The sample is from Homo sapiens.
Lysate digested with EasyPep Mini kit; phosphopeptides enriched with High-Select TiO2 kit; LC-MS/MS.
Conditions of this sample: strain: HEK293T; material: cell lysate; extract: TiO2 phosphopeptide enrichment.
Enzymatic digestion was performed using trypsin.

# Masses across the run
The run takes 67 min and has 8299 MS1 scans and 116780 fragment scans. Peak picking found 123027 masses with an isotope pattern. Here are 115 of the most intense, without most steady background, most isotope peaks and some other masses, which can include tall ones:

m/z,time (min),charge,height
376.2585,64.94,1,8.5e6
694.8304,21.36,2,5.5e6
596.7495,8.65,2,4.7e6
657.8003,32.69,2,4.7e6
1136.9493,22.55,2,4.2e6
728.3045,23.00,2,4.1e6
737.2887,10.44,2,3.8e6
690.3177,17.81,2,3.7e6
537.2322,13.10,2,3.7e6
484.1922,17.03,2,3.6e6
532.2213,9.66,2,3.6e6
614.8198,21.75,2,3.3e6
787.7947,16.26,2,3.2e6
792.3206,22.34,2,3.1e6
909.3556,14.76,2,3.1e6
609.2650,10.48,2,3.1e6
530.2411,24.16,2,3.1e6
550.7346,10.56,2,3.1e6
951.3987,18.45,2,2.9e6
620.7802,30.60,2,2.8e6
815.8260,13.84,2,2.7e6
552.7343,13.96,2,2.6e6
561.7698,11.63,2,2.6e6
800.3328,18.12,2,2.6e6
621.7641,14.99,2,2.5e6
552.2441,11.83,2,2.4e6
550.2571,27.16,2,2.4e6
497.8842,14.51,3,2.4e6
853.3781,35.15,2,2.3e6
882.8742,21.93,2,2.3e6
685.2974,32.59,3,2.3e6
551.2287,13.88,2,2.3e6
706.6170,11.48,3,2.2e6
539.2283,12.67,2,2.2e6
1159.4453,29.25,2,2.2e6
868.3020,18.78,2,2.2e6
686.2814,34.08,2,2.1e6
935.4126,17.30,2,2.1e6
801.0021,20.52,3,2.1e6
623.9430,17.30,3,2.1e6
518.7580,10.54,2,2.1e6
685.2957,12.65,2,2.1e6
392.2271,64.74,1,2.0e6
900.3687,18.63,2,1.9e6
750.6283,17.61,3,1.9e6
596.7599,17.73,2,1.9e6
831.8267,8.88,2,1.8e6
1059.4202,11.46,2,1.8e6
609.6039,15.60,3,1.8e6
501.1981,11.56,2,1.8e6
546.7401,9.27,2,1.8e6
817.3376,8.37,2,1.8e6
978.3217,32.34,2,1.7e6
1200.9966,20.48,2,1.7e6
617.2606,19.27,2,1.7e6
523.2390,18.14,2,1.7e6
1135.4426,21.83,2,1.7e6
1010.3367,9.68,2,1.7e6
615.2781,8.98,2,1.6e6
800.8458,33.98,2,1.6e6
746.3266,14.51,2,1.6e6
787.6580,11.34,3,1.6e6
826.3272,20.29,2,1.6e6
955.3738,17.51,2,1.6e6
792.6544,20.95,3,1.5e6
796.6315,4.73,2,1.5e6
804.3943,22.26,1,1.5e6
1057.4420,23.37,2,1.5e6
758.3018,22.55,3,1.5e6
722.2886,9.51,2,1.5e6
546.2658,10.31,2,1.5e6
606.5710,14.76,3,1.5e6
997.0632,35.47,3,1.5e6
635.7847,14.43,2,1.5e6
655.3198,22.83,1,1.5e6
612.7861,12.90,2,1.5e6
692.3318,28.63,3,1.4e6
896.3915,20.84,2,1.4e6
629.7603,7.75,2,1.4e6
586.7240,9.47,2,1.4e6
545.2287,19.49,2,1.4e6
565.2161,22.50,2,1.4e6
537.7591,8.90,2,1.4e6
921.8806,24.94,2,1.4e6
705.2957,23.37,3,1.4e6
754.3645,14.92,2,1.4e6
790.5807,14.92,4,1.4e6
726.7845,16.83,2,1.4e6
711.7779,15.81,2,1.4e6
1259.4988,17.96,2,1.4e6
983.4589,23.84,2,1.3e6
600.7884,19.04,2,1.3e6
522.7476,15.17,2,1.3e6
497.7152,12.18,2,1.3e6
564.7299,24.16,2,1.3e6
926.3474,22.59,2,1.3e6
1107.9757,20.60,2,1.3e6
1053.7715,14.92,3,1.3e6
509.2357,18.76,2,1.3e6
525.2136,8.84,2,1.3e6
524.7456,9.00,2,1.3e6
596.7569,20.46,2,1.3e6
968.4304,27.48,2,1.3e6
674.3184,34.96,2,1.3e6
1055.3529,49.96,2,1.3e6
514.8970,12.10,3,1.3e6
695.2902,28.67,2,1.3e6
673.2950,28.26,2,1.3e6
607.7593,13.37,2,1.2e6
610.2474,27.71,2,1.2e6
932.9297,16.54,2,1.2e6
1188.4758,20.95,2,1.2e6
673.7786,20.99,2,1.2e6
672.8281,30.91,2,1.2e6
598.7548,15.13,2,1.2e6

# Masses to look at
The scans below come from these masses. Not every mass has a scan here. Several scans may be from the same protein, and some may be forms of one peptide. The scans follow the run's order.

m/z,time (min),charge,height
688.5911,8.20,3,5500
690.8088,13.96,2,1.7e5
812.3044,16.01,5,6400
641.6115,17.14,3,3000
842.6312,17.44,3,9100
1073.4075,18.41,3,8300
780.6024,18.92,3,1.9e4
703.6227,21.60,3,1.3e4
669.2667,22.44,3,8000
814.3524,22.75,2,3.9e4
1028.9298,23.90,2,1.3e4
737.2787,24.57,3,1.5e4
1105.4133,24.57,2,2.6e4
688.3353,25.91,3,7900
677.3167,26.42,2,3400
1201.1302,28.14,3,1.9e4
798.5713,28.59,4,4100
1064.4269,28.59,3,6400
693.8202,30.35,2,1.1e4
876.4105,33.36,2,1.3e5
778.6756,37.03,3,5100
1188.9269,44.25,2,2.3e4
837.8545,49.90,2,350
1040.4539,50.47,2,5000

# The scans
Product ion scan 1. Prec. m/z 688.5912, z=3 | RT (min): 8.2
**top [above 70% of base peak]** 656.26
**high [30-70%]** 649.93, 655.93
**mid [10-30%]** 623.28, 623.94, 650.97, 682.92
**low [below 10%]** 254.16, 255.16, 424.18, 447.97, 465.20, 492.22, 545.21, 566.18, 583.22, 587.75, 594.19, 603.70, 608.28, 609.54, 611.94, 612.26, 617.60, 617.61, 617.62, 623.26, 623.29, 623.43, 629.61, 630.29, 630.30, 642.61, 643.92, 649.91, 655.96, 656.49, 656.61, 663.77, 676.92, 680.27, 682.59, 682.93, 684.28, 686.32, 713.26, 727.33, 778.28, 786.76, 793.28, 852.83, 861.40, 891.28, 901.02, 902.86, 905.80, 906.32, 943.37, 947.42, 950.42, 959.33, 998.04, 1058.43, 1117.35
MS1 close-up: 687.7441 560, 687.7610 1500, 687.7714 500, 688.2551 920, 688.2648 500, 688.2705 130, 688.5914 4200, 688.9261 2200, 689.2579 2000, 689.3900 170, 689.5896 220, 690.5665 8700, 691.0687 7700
Fragment ions: 492.22 (y_4) | 686.32 (y_6) | 947.42 (y_9) | 905.80 (y_16²⁺) | 254.16 (b_2) | 891.28 (b_7) | 1117.35 (b_9) | 786.76 (b_14²⁺) | 959.33 (b_17²⁺) | 612.26 (y_5-NH3) | 465.20 (y_9-H2O²⁺) | 1058.43 (y_10-H2O) | 793.28 (b_7-H3PO4) | 594.19 (b_10-NH3²⁺) | 852.83 (b_16-H3PO4²⁺) | 655.93 (precursor-H3PO4³⁺) | 682.59 (precursor-H2O³⁺) | 682.92 (precursor-NH3³⁺) | 656.26 (precursor-H3PO4³⁺+i) | 682.93 (precursor-H2O³⁺+i)
Candidate sequences: {"RPESSS(ph)S(ph)PESSSGHTEDK": "25%", "RPES(ph)SSS(ph)PESSSGHTEDK": "20%", "RPESS(ph)SS(ph)PESSSGHTEDK": "15%", "RPESS(ph)S(ph)SPESSSGHTEDK": "5%", "another sequence or form": "35%"}
These differ only in where the modification sits.

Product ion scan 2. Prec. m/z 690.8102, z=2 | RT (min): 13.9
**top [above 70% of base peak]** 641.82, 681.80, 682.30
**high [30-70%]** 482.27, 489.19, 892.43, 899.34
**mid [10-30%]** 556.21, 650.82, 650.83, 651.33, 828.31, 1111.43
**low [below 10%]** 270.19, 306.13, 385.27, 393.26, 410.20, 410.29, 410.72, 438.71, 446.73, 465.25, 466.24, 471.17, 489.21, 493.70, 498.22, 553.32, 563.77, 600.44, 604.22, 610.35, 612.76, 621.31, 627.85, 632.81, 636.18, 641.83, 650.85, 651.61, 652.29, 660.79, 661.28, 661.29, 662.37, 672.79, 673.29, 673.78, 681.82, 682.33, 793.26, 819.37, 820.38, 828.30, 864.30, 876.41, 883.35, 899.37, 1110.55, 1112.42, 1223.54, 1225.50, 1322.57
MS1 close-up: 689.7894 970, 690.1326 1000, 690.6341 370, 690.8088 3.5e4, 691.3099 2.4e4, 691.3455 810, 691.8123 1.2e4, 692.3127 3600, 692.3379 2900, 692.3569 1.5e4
Fragment ions: 489.19 (y_3) | 604.22 (y_4) | 828.30 (y_6) | 899.34 (y_7) | 1111.43 (y_9) | 556.21 (y_9²⁺) | 612.76 (y_10²⁺) | 270.19 (b_2) | 482.27 (b_4) | 892.43 (b_8) | 465.25 (b_4-NH3) | 641.82 (precursor-H3PO4²⁺) | 681.80 (precursor-H2O²⁺) | 682.30 (precursor-NH3²⁺)
Candidate sequences: {"RLPDAHSDY(ph)AR": "99%"}

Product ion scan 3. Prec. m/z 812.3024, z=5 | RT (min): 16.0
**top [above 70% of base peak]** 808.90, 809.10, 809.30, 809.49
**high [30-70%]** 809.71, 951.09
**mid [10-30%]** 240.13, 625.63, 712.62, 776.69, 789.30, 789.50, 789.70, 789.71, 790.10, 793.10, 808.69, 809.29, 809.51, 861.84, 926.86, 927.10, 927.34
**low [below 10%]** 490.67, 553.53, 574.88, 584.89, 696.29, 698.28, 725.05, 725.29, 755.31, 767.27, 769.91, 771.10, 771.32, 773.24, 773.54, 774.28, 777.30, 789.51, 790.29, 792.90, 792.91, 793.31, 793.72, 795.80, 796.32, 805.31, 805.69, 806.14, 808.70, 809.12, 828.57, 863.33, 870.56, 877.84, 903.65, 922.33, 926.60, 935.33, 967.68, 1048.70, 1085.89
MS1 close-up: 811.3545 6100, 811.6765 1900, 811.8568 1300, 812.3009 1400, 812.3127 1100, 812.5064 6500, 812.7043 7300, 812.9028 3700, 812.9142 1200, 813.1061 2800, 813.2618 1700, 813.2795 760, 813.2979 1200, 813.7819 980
Fragment ions: 863.33 (y_7) | 796.32 (y_13²⁺) | 861.84 (y_14²⁺) | 574.88 (y_14³⁺) | 903.65 (b_22³⁺) | 240.13 (b_2-NH3) | 773.24 (b_12-NH3²⁺) | 922.33 (b_15-H2O²⁺) | 808.69 (precursor-H2O⁵⁺) | 808.90 (precursor-NH3⁵⁺) | 809.10 (precursor-NH3⁵⁺+i) | 809.30 (precursor-NH3⁵⁺+2i) | 809.51 (precursor-NH3⁵⁺+3i)
Candidate sequences: {"QKPES(ph)DDDS(ph)DRENKGEDTEMQNDSFHSDSHM(ox)DR": "25%", "QKPES(ph)DDDSDRENKGEDT(ph)EMQNDSFHSDSHM(ox)DR": "10%", "QKPESDDDS(ph)DRENKGEDT(ph)EMQNDSFHSDSHM(ox)DR": "5%", "QKPES(ph)DDDSDRENKGEDTEMQNDS(ph)FHSDSHM(ox)DR": "5%", "another sequence or form": "55%"}
These differ only in where the modification sits.

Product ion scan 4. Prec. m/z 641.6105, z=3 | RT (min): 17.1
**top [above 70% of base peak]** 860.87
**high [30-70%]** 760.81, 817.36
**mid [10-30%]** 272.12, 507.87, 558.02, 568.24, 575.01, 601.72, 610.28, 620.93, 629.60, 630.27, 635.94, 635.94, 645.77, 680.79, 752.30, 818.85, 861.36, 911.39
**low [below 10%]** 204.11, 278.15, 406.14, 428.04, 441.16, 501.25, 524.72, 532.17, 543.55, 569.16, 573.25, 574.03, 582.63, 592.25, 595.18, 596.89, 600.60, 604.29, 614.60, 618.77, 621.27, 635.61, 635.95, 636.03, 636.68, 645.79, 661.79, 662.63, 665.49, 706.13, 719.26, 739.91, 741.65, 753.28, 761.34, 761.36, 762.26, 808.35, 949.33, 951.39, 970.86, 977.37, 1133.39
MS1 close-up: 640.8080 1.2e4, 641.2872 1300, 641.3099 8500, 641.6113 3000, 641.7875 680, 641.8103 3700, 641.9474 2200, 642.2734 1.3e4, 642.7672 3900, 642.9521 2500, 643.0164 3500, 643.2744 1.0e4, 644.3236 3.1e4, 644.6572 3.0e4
Fragment ions: 762.26 (y_5) | 524.72 (y_8²⁺) | 568.24 (y_9²⁺) | 680.79 (y_12²⁺) | 760.81 (y_13²⁺) | 817.36 (y_14²⁺) | 860.87 (y_15²⁺) | 911.39 (y_16²⁺) | 752.30 (y_13-NH3²⁺) | 808.35 (y_14-H2O²⁺) | 272.12 (b_3-H2O) | 635.61 (precursor-H2O³⁺) | 635.94 (precursor-NH3³⁺) | 635.94 (precursor-H2O³⁺+i)
Candidate sequences: {"TTSLC(cam)AGPSASKNEY(ph)EK": "99%"}

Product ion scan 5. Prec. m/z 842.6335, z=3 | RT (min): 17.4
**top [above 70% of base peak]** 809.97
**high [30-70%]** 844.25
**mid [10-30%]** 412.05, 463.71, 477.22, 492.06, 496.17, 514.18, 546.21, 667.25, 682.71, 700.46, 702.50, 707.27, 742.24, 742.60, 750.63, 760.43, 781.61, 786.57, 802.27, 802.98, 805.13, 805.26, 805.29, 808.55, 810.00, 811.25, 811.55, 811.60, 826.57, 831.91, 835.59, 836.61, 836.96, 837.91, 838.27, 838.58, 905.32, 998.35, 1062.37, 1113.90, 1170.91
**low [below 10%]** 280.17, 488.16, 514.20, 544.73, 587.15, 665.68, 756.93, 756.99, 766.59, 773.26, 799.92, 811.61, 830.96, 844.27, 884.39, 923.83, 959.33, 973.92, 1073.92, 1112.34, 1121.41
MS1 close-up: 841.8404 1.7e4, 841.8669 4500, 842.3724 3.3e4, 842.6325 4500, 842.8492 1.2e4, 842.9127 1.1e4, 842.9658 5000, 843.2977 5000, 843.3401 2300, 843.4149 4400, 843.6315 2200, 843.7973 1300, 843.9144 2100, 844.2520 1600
Fragment ions: 1062.37 (y_16²⁺) | 905.32 (b_8) | 1112.34 (b_18²⁺) | 802.27 (y_12-H2O²⁺) | 923.83 (y_14-NH3²⁺) | 1121.41 (y_18-H3PO4²⁺) | 514.18 (b_5-H2O) | 773.26 (b_7-H2O) | 809.97 (precursor-H3PO4³⁺) | 836.61 (precursor-H2O³⁺) | 836.96 (precursor-NH3³⁺)
Candidate sequences: {"GEDTEMQNDSFHS(ph)DS(ph)HMDRK": "30%", "GEDTEMQNDS(ph)FHSDS(ph)HMDRK": "15%", "GEDTEMQNDS(ph)FHS(ph)DSHMDRK": "10%", "another sequence or form": "45%"}
These differ only in where the modification sits.

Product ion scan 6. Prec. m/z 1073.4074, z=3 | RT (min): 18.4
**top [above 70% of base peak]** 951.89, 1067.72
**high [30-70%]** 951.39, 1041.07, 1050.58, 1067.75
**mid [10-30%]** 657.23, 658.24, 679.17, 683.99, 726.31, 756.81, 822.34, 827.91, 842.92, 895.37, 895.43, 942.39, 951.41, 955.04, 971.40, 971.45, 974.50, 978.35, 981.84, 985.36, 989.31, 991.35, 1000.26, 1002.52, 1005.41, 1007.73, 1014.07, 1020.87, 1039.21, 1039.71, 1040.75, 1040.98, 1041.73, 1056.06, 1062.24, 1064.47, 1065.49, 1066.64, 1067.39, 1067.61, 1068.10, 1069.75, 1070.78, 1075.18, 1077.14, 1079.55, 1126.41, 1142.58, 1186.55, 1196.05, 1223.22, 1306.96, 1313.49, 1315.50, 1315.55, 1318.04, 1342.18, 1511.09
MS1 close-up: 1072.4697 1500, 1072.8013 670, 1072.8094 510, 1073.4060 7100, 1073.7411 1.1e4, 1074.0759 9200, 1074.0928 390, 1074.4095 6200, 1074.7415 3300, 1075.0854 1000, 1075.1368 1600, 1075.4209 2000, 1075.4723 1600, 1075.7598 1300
Fragment ions: 726.31 (b_6) | 971.40 (b_8) | 951.39 (b_16²⁺) | 1315.50 (b_21²⁺) | 822.34 (b_7-H2O) | 942.39 (b_16-H2O²⁺) | 1040.75 (precursor-H3PO4³⁺) | 1067.39 (precursor-H2O³⁺) | 1067.72 (precursor-NH3³⁺) | 951.89 (b_16²⁺+i) | 1041.07 (precursor-H3PO4³⁺+i)
Candidate sequences: {"ETQTHENMSQLSEEEQNKDY(ph)QDC(cam)S(ph)K": "35%", "ETQTHENMSQLS(ph)EEEQNKDY(ph)QDC(cam)SK": "5%", "ETQTHENMS(ph)QLSEEEQNKDY(ph)QDC(cam)SK": "5%", "ETQTHENMSQLS(ph)EEEQNKDYQDC(cam)S(ph)K": "5%", "another sequence or form": "50%"}
These differ only in where the modification sits.

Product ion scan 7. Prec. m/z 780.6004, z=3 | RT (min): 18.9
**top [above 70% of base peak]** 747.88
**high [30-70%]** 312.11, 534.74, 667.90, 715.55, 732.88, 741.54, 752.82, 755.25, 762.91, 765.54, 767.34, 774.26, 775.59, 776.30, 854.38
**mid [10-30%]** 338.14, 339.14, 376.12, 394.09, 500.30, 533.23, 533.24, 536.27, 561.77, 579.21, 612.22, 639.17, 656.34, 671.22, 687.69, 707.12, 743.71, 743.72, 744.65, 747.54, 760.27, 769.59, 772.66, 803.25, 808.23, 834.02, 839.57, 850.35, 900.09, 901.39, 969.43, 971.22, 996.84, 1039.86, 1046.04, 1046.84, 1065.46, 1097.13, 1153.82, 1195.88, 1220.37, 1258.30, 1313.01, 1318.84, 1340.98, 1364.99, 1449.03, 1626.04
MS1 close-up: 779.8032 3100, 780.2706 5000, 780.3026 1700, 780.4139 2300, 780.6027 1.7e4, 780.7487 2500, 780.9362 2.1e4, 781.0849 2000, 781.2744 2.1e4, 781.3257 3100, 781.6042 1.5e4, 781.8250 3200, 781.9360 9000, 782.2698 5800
Fragment ions: none made
Candidate sequences: no confident match

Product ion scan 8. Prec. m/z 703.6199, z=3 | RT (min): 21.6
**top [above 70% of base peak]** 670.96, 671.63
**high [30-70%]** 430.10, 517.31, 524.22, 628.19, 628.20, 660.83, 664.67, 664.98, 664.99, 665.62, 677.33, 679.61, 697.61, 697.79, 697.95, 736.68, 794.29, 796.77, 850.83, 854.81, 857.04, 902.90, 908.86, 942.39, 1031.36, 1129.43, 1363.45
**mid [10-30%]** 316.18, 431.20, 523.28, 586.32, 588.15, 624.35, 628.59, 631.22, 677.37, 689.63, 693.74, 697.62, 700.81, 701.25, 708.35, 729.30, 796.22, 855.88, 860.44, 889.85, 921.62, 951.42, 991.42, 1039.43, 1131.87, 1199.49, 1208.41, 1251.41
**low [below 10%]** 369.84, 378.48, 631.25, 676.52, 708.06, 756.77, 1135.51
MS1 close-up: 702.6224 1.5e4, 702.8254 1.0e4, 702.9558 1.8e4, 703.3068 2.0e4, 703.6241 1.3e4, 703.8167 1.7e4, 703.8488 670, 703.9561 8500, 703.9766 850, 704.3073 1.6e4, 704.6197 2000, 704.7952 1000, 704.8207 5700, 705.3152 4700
Fragment ions: 517.31 (y_5) | 677.33 (y_6) | 701.25 (y_10²⁺) | 794.29 (y_12²⁺) | 850.83 (y_13²⁺) | 708.35 (b_6) | 796.77 (b_11²⁺) | 670.96 (precursor-H3PO4³⁺) | 697.61 (precursor-H2O³⁺) | 697.95 (precursor-NH3³⁺) | 430.10 (int. DAY(ph))
Candidate sequences: {"RHDIDAY(ph)Y(ph)THC(cam)LAASR": "85%", "another sequence or form": "15%"}

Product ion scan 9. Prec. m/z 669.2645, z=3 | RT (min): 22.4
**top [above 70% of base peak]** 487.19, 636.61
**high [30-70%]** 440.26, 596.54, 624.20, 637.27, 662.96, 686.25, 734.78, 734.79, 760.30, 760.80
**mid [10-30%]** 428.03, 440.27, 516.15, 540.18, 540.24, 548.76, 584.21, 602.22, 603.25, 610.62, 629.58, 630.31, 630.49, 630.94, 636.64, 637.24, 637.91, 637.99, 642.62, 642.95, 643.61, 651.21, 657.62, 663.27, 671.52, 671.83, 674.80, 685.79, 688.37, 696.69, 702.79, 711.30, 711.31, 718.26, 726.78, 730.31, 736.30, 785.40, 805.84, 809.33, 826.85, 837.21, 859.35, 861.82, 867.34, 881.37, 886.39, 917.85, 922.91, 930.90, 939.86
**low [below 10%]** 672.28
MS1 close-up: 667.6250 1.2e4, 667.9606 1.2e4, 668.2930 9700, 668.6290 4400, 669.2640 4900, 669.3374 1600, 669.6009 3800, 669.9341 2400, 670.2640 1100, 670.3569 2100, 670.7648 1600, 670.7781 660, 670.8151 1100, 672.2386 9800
Fragment ions: 487.19 (y_3) | 602.22 (y_4) | 686.25 (y_10²⁺) | 734.78 (y_11²⁺) | 702.79 (b_11²⁺) | 760.30 (b_12²⁺) | 584.21 (y_4-H2O) | 440.27 (b_4-H3PO4) | 711.31 (b_12-H3PO4²⁺) | 636.61 (precursor-H3PO4³⁺) | 663.27 (precursor-H2O³⁺) | 760.80 (b_12²⁺+i)
Candidate sequences: {"TRLS(ph)PPRASY(ph)DDPY(ph)K": "35%", "TRLS(ph)PPRAS(ph)YDDPY(ph)K": "20%", "T(ph)RLSPPRASY(ph)DDPY(ph)K": "10%", "another sequence or form": "35%"}
These differ only in where the modification sits.

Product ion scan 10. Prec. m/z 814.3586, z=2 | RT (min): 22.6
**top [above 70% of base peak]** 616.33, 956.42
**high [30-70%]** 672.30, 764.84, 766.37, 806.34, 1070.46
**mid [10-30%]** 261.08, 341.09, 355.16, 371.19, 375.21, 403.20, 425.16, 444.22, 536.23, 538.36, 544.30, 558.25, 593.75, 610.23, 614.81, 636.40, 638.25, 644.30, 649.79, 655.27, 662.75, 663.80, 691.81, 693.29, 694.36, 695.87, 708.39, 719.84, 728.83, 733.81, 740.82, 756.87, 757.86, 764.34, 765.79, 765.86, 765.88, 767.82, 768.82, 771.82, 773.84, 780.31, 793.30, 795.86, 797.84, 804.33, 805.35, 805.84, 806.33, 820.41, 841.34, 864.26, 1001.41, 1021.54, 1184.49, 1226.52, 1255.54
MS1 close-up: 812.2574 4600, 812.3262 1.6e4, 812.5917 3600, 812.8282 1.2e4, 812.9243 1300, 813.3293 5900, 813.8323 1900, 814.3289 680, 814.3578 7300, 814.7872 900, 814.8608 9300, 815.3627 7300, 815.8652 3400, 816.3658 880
Fragment ions: 616.33 (y_6) | 956.42 (y_8) | 1070.46 (y_9) | 1184.49 (y_10) | 1255.54 (y_11) | 558.25 (b_6) | 672.30 (b_7) | 841.34 (y_7-H2O) | 355.16 (b_4-H2O) | 655.27 (b_7-NH3) | 644.30 (a_7) | 805.35 (precursor-H2O²⁺) | 805.84 (precursor-NH3²⁺)
Candidate sequences: {"DGSLANNPY(ph)PGDVTK": "90%"}

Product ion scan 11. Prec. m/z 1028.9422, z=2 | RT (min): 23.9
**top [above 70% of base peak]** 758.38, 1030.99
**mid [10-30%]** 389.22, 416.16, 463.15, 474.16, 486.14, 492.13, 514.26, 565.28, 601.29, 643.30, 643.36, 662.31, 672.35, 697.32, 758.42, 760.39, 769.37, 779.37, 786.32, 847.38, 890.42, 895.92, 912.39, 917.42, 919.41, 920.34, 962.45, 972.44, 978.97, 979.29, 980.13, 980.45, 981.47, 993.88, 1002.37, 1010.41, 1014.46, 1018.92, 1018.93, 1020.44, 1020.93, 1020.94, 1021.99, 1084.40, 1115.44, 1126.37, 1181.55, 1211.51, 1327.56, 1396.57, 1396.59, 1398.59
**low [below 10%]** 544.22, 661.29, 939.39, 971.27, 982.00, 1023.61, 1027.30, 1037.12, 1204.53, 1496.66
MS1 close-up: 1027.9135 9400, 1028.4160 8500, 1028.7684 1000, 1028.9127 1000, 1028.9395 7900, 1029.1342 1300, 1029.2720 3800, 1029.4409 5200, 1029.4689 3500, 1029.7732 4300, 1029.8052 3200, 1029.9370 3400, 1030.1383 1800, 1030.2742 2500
Fragment ions: 758.38 (y_6) | 939.39 (y_7) | 1211.51 (y_10) | 1396.59 (y_12) | 661.29 (b_7) | 917.42 (b_10) | 1396.57 (b_14) | 416.16 (b_4-H2O) | 474.16 (b_5-NH3) | 544.22 (b_6-H2O) | 643.30 (b_7-H2O) | 1020.44 (precursor-NH3²⁺) | 1020.94 (precursor-NH3²⁺+i)
Candidate sequences: {"SMSQGAVANANST(ph)PPPYER": "80%", "SMSQGAVANANS(ph)TPPPYER": "5%"}
These differ only in where the modification sits.

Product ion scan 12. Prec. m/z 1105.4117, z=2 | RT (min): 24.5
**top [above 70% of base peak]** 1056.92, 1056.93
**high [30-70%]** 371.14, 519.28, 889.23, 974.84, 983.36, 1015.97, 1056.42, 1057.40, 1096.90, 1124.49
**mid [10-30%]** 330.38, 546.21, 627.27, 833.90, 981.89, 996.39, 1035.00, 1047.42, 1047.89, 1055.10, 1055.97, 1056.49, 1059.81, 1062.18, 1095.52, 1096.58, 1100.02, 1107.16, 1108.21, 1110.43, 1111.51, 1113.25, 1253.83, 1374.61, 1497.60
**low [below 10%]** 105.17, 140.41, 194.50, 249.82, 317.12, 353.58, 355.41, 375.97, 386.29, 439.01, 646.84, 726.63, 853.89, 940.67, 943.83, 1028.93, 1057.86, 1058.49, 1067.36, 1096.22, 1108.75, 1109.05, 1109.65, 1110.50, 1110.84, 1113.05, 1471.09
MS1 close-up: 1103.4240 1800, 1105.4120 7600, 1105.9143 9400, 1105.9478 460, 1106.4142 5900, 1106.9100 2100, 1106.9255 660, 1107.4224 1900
Fragment ions: 519.28 (y_4) | 1124.49 (y_9) | 627.27 (y_10²⁺) | 1497.60 (y_12) | 983.36 (y_16²⁺) | 546.21 (b_5) | 974.84 (y_16-NH3²⁺) | 1056.42 (precursor-H3PO4²⁺) | 1096.90 (precursor-NH3²⁺) | 1056.92 (precursor-H3PO4²⁺+i)
Candidate sequences: {"MLGEDS(ph)DEEEEMDTSERK": "90%"}

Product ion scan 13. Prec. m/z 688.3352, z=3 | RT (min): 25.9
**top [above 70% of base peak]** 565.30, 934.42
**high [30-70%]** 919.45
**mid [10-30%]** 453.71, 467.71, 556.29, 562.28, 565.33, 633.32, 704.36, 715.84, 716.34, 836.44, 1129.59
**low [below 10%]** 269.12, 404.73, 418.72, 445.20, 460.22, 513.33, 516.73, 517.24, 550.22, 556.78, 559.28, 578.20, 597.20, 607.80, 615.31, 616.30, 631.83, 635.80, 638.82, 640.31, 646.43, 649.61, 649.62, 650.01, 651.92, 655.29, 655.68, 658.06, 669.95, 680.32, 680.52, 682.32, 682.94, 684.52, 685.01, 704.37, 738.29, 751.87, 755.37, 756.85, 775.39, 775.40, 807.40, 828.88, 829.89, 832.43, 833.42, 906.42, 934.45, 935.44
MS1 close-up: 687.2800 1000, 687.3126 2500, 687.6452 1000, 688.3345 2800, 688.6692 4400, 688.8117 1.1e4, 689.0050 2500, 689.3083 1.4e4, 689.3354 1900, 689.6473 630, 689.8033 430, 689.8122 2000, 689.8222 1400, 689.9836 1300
Fragment ions: 562.28 (y_5) | 633.32 (y_6) | 704.36 (y_7) | 775.39 (y_8) | 919.45 (y_10) | 460.22 (y_10²⁺) | 1129.59 (y_12) | 565.30 (y_12²⁺) | 738.29 (b_6) | 934.42 (b_8) | 467.71 (b_8²⁺) | 616.30 (b_11²⁺) | 680.32 (b_13²⁺) | 715.84 (b_14²⁺) | 615.31 (y_6-H2O) | 556.29 (y_12-H2O²⁺) | 556.78 (y_12-NH3²⁺) | 640.31 (b_6-H3PO4) | 836.44 (b_8-H3PO4) | 418.72 (b_8-H3PO4²⁺) | 635.80 (b_12-H2O²⁺) | 906.42 (a_8) | 655.68 (precursor-H3PO4³⁺) | 682.32 (precursor-H2O³⁺) | 716.34 (b_14²⁺+i)
Candidate sequences: {"NNSRVS(ph)PVPLSGAAAGTEQK": "80%", "NNS(ph)RVSPVPLSGAAAGTEQK": "10%"}
These differ only in where the modification sits.

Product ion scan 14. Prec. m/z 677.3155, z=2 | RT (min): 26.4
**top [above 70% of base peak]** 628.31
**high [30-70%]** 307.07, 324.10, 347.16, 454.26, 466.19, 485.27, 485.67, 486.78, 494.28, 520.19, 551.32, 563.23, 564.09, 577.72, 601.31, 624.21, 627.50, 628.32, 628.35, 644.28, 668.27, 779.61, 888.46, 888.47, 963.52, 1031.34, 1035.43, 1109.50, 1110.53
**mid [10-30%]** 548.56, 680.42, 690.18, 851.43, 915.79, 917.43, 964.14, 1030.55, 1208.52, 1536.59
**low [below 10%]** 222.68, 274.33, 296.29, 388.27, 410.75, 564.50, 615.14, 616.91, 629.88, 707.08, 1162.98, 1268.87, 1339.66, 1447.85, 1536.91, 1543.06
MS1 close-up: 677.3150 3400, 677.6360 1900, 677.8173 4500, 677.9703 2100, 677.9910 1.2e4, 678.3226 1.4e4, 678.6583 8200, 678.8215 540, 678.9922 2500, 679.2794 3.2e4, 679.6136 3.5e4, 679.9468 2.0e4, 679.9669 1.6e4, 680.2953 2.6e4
Fragment ions: none made
Candidate sequences: unassigned

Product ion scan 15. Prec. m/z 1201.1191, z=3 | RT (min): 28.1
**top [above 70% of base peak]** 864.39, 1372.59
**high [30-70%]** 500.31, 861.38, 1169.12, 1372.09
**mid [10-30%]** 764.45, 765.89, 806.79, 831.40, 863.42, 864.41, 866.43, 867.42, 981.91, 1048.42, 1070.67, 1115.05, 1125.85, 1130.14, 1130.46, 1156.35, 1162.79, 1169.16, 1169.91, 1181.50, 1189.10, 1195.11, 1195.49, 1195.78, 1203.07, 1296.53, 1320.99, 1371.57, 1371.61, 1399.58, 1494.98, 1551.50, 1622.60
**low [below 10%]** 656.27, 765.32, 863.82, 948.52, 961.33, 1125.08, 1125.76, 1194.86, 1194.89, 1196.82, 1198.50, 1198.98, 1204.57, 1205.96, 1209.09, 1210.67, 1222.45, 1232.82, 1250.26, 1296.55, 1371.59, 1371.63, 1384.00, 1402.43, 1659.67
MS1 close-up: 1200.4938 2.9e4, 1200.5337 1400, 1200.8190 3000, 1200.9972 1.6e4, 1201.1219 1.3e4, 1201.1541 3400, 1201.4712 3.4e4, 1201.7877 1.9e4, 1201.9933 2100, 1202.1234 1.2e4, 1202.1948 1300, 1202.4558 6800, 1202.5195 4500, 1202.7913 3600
Fragment ions: 500.31 (y_4) | 765.89 (y_14²⁺) | 1622.60 (y_27²⁺) | 1125.08 (y_28³⁺) | 1402.43 (b_11) | 1181.50 (y_21-H3PO4²⁺) | 1195.11 (precursor-H2O³⁺)
Candidate sequences: {"EVEEDS(ph)EDEEMS(ph)EDEEDDSSGEEVVIPQKK": "35%", "EVEEDSEDEEMSEDEEDDS(ph)S(ph)GEEVVIPQKK": "10%", "another sequence or form": "55%"}
These differ only in where the modification sits.

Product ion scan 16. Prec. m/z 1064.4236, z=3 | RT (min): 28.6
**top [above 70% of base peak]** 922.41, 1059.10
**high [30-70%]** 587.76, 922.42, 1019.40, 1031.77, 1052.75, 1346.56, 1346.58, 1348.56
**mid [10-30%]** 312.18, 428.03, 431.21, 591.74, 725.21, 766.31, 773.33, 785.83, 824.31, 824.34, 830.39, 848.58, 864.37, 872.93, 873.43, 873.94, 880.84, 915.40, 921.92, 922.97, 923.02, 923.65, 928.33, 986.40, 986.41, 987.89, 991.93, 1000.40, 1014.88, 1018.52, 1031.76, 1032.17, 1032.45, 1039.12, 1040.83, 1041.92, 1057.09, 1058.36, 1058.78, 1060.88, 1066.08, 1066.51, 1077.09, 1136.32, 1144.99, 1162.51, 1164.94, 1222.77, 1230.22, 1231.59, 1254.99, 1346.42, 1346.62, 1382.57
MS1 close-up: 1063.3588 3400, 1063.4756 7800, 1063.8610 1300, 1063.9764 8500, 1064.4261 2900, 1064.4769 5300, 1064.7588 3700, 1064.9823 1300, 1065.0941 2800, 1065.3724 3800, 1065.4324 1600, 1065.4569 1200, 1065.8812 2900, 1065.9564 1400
Fragment ions: 312.18 (y_2) | 880.84 (y_14²⁺) | 1164.94 (y_19²⁺) | 431.21 (b_4) | 773.33 (b_14²⁺) | 922.41 (b_17²⁺) | 1041.92 (y_17-NH3²⁺) | 1031.76 (precursor-H3PO4³⁺)
Candidate sequences: {"GHHVTDSENDEPLNLNASDS(ph)ES(ph)EELHR": "30%", "GHHVTDSENDEPLNLNAS(ph)DSES(ph)EELHR": "15%", "GHHVTDSENDEPLNLNAS(ph)DS(ph)ESEELHR": "10%", "another sequence or form": "45%"}
These differ only in where the modification sits.

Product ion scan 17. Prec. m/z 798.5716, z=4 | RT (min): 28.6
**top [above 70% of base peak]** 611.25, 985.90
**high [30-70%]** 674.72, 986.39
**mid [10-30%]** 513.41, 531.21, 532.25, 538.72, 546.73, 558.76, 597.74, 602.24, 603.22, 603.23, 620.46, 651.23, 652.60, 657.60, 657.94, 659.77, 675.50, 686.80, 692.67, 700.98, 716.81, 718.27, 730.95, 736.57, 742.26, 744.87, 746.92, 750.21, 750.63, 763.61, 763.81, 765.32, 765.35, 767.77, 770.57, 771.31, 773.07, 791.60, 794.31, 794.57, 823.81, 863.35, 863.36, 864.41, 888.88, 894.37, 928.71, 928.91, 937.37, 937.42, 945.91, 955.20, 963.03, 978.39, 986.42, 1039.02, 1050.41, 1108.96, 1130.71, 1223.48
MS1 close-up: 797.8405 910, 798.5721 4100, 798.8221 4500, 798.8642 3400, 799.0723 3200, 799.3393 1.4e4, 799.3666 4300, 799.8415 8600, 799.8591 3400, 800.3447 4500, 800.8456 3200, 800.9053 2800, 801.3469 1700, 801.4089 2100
Fragment ions: 674.72 (y_10²⁺) | 823.81 (y_13²⁺) | 937.37 (y_15²⁺) | 985.90 (y_16²⁺) | 657.60 (y_16³⁺) | 1050.41 (y_17²⁺) | 532.25 (b_5) | 863.36 (b_8) | 546.73 (b_10²⁺) | 611.25 (b_11²⁺) | 659.77 (b_12²⁺) | 718.27 (y_12-H3PO4²⁺) | 602.24 (b_11-H2O²⁺) | 794.31 (precursor-NH3⁴⁺) | 794.57 (precursor-NH3⁴⁺+i)
Candidate sequences: {"GHHVTDSENDEPLNLNASDS(ph)ES(ph)EELHR": "35%", "GHHVTDSENDEPLNLNAS(ph)DSES(ph)EELHR": "30%", "GHHVTDSENDEPLNLNAS(ph)DS(ph)ESEELHR": "25%"}
These differ only in where the modification sits.

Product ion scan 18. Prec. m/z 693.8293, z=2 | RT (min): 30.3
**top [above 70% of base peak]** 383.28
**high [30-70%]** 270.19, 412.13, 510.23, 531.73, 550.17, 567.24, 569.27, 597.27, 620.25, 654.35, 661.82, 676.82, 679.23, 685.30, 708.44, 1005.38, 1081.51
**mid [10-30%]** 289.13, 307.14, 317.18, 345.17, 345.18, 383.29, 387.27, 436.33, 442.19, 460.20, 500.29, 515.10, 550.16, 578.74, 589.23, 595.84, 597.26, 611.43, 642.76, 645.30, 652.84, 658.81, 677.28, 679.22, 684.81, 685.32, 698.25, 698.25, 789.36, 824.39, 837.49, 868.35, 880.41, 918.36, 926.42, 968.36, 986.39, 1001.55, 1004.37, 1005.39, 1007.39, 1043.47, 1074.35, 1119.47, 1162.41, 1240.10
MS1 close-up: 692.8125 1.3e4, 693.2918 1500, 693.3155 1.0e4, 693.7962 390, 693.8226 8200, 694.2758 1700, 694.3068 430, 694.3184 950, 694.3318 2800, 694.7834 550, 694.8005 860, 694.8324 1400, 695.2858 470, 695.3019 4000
Fragment ions: 307.14 (y_2) | 550.17 (y_3) | 679.22 (y_4) | 1004.37 (y_7) | 270.19 (b_2) | 383.28 (b_3) | 708.44 (b_6) | 837.49 (b_7) | 684.81 (precursor-H2O²⁺) | 685.32 (precursor-NH3²⁺)
Candidate sequences: {"RLIPIDEY(ph)C(cam)K": "99%"}

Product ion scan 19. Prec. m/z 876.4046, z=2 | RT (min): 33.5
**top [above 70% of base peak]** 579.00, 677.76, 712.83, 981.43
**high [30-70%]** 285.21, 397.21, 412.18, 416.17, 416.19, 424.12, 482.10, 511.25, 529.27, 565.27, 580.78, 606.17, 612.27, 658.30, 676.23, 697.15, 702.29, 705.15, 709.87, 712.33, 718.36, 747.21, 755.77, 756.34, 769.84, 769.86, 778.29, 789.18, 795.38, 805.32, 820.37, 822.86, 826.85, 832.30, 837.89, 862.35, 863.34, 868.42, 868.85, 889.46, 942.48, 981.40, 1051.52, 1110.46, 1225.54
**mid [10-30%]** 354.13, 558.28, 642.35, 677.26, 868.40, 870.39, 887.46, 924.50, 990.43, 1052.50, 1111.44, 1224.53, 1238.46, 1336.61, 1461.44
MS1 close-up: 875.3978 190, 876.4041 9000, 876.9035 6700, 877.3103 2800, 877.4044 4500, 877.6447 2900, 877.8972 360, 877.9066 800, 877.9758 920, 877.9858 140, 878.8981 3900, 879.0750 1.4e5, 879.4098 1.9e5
Fragment ions: 981.40 (y_7) | 1110.46 (y_8) | 612.27 (y_9²⁺) | 1336.61 (y_10) | 712.33 (y_11²⁺) | 769.84 (y_12²⁺) | 416.17 (b_4) | 529.27 (b_5) | 642.35 (b_6) | 511.25 (b_5-H2O) | 868.40 (b_8-H2O) | 1111.44 (b_9-H2O) | 712.83 (y_11²⁺+i)
Candidate sequences: {"NVDSILEDY(ph)ANYKK": "60%", "NVDSILEDYANY(ph)KK": "30%"}
These differ only in where the modification sits.

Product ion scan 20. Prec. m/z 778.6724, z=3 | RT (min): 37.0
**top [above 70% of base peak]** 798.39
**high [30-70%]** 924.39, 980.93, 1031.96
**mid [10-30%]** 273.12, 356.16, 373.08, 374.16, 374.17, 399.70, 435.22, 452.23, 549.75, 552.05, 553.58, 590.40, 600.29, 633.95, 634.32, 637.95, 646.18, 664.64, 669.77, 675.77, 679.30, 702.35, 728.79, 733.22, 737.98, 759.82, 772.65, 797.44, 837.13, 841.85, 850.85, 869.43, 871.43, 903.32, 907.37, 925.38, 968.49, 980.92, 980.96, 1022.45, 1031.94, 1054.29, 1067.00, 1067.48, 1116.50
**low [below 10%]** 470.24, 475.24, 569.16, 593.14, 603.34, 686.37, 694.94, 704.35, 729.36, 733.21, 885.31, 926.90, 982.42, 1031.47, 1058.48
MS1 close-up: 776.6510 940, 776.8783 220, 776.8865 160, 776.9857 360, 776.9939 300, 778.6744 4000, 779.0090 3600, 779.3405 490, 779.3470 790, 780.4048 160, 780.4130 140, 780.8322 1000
Fragment ions: 475.24 (y_3) | 798.39 (y_6) | 399.70 (y_6²⁺) | 869.43 (y_7) | 435.22 (y_7²⁺) | 968.49 (y_8) | 850.85 (y_14²⁺) | 924.39 (y_15²⁺) | 980.93 (y_16²⁺) | 1031.47 (y_17²⁺) | 273.12 (b_3) | 374.17 (b_4) | 634.32 (b_6) | 841.85 (y_14-H2O²⁺) | 1022.45 (y_17-H2O²⁺) | 356.16 (b_4-H2O)
Candidate sequences: {"NSATLFSASDY(ph)EVAPPEYHR": "85%", "another sequence or form": "15%"}

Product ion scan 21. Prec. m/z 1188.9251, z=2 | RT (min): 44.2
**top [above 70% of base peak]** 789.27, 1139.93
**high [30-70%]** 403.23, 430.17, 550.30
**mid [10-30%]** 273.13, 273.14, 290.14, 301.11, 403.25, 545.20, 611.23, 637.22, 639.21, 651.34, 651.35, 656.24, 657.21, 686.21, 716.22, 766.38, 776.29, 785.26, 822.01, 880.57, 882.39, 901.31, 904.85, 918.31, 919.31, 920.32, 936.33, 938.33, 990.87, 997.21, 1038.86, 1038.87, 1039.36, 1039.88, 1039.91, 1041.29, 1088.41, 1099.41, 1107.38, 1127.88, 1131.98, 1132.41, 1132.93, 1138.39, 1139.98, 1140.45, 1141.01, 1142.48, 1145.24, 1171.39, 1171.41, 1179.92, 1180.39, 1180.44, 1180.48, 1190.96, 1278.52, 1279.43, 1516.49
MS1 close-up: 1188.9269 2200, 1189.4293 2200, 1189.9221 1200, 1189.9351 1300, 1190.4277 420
Fragment ions: 290.14 (y_2) | 403.23 (y_3) | 550.30 (y_4) | 651.35 (y_5) | 766.38 (y_6) | 1038.87 (y_16²⁺) | 430.17 (b_3) | 545.20 (b_4) | 789.27 (b_6) | 936.33 (b_7) | 1099.41 (b_8) | 1180.48 (y_10-H3PO4) | 656.24 (b_5-H2O) | 657.21 (b_5-NH3) | 918.31 (b_7-H2O) | 919.31 (b_7-NH3) | 273.13 (a_2) | 1139.93 (precursor-H3PO4²⁺) | 1179.92 (precursor-H2O²⁺)
Candidate sequences: {"NWEDEDFYDS(ph)DDDTFLDR": "90%", "NWEDEDFY(ph)DSDDDTFLDR": "10%"}
These differ only in where the modification sits.

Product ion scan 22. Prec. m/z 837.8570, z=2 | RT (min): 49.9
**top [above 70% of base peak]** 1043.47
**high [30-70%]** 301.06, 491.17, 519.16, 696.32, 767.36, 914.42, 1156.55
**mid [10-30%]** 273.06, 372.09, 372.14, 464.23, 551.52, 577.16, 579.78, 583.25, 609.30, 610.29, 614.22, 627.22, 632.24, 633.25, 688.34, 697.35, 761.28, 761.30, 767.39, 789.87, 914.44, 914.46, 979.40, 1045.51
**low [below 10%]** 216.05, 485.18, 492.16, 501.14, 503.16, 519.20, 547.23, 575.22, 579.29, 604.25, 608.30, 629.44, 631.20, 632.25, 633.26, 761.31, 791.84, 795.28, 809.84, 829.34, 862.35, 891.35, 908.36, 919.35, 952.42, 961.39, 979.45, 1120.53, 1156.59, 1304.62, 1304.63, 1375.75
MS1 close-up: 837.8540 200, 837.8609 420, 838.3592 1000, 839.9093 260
Fragment ions: 609.30 (y_5) | 696.32 (y_6) | 767.36 (y_7) | 914.42 (y_8) | 1043.47 (y_9) | 1156.55 (y_10) | 301.06 (b_2) | 372.09 (b_3) | 519.16 (b_4) | 632.25 (b_5) | 761.30 (b_6) | 908.36 (b_7) | 979.40 (b_8) | 961.39 (b_8-H2O) | 273.06 (a_2) | 491.17 (a_4) | 604.25 (a_5) | 829.34 (precursor-NH3²⁺)
Candidate sequences: {"GY(ph)AFIEFASFEDAK": "98%"}

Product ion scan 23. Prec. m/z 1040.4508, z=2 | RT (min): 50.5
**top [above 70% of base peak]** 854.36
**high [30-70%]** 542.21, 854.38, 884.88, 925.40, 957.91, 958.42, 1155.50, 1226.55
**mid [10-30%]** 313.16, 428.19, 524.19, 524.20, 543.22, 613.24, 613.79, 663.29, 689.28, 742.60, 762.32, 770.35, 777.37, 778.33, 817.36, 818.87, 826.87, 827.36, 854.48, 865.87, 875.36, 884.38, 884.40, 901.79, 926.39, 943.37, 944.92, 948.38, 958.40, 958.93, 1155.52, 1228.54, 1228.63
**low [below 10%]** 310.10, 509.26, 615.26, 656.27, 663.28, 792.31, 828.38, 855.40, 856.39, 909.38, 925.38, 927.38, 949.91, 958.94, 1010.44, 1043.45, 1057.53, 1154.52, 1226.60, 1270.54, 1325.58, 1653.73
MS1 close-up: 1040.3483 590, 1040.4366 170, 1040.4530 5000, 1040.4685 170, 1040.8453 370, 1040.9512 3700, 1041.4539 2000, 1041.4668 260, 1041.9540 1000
Fragment ions: 313.16 (y_2) | 854.36 (y_7) | 925.40 (y_8) | 948.38 (y_15²⁺) | 656.27 (b_5) | 927.38 (b_7) | 1155.50 (b_9) | 1226.55 (b_10) | 613.79 (b_10²⁺) | 826.87 (b_14²⁺) | 884.38 (b_15²⁺) | 957.91 (b_16²⁺) | 909.38 (b_7-H2O) | 875.36 (b_15-H2O²⁺) | 542.21 (int. PDDVD) | 689.28 (int. PDDVDF) | 958.42 (b_16²⁺+i)
Candidate sequences: {"AIVEY(ph)RDLDAPDDVDFF": "99%"}

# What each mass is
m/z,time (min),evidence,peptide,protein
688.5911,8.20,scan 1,RPESSS(ph)S(ph)PESSSGHTEDK (only a guess),"HOXA11, if the peptide is right"
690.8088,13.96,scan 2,RLPDAHSDY(ph)AR,RBM14
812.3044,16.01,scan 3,QKPES(ph)DDDS(ph)DRENKGEDTEMQNDSFHSDSHM(ox)DR (only a guess),"IWS1, if the peptide is right"
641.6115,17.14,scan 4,TTSLC(cam)AGPSASKNEY(ph)EK,SLC4A1AP
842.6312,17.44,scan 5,GEDTEMQNDSFHS(ph)DS(ph)HMDRK (only a guess),"IWS1, if the peptide is right"
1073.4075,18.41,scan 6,ETQTHENMSQLSEEEQNKDY(ph)QDC(cam)S(ph)K (only a guess),"SLC4A1AP, if the peptide is right"
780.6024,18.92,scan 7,unassigned,-
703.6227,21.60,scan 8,RHDIDAY(ph)Y(ph)THC(cam)LAASR,ZNF462
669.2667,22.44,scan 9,TRLS(ph)PPRASY(ph)DDPY(ph)K (only a guess),"RBM14, if the peptide is right"
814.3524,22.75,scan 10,DGSLANNPY(ph)PGDVTK,UBAP2
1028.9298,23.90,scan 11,SMSQGAVANANST(ph)PPPYER (site uncertain),RBM14
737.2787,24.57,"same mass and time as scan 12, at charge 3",MLGEDS(ph)DEEEEMDTSERK,SLC4A1AP
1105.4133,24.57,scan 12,MLGEDS(ph)DEEEEMDTSERK,SLC4A1AP
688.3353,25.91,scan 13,NNSRVS(ph)PVPLSGAAAGTEQK (site uncertain),ZNF462
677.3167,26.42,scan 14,unassigned,-
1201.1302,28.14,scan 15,EVEEDS(ph)EDEEMS(ph)EDEEDDSSGEEVVIPQKK (only a guess),"NCL, if the peptide is right"
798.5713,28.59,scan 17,GHHVTDSENDEPLNLNASDS(ph)ES(ph)EELHR (site uncertain),IWS1
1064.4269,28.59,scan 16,GHHVTDSENDEPLNLNASDS(ph)ES(ph)EELHR (only a guess),"IWS1, if the peptide is right"
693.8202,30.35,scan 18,RLIPIDEY(ph)C(cam)K,SH3PXD2B
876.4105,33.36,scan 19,NVDSILEDY(ph)ANYKK (site uncertain),MORF4L1
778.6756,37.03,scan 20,NSATLFSASDY(ph)EVAPPEYHR,MORF4L1
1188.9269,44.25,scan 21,NWEDEDFYDS(ph)DDDTFLDR (site uncertain),SLC4A1AP
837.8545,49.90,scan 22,GY(ph)AFIEFASFEDAK,NCL
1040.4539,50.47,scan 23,AIVEY(ph)RDLDAPDDVDFF,SRRT

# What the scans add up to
- Scans 2 and 11: 2 peptides of RNA-binding protein 14 (RBM14, Q96PK6). These scans cover residues 560-578 and 637-647 of its 669 residues. Scan 9 may belong here too.
- Scans 4, 12 and 21: 3 peptides of Kanadaptin (SLC4A1AP, Q9BWU0). These scans cover residues 253-270, 403-420 and 672-688 of its 742 residues. Scan 6 may belong here too.
- Scans 8 and 13: 2 peptides of Zinc finger protein 462 (ZNF462, Q96JM2). These scans cover residues 1719-1734 and 2167-2186 of its 2506 residues.
- Scans 19 and 20: 2 peptides of Mortality factor 4-like protein 1 (MORF4L1, Q9UBU8). These scans cover residues 228-241 and 340-359 of its 362 residues.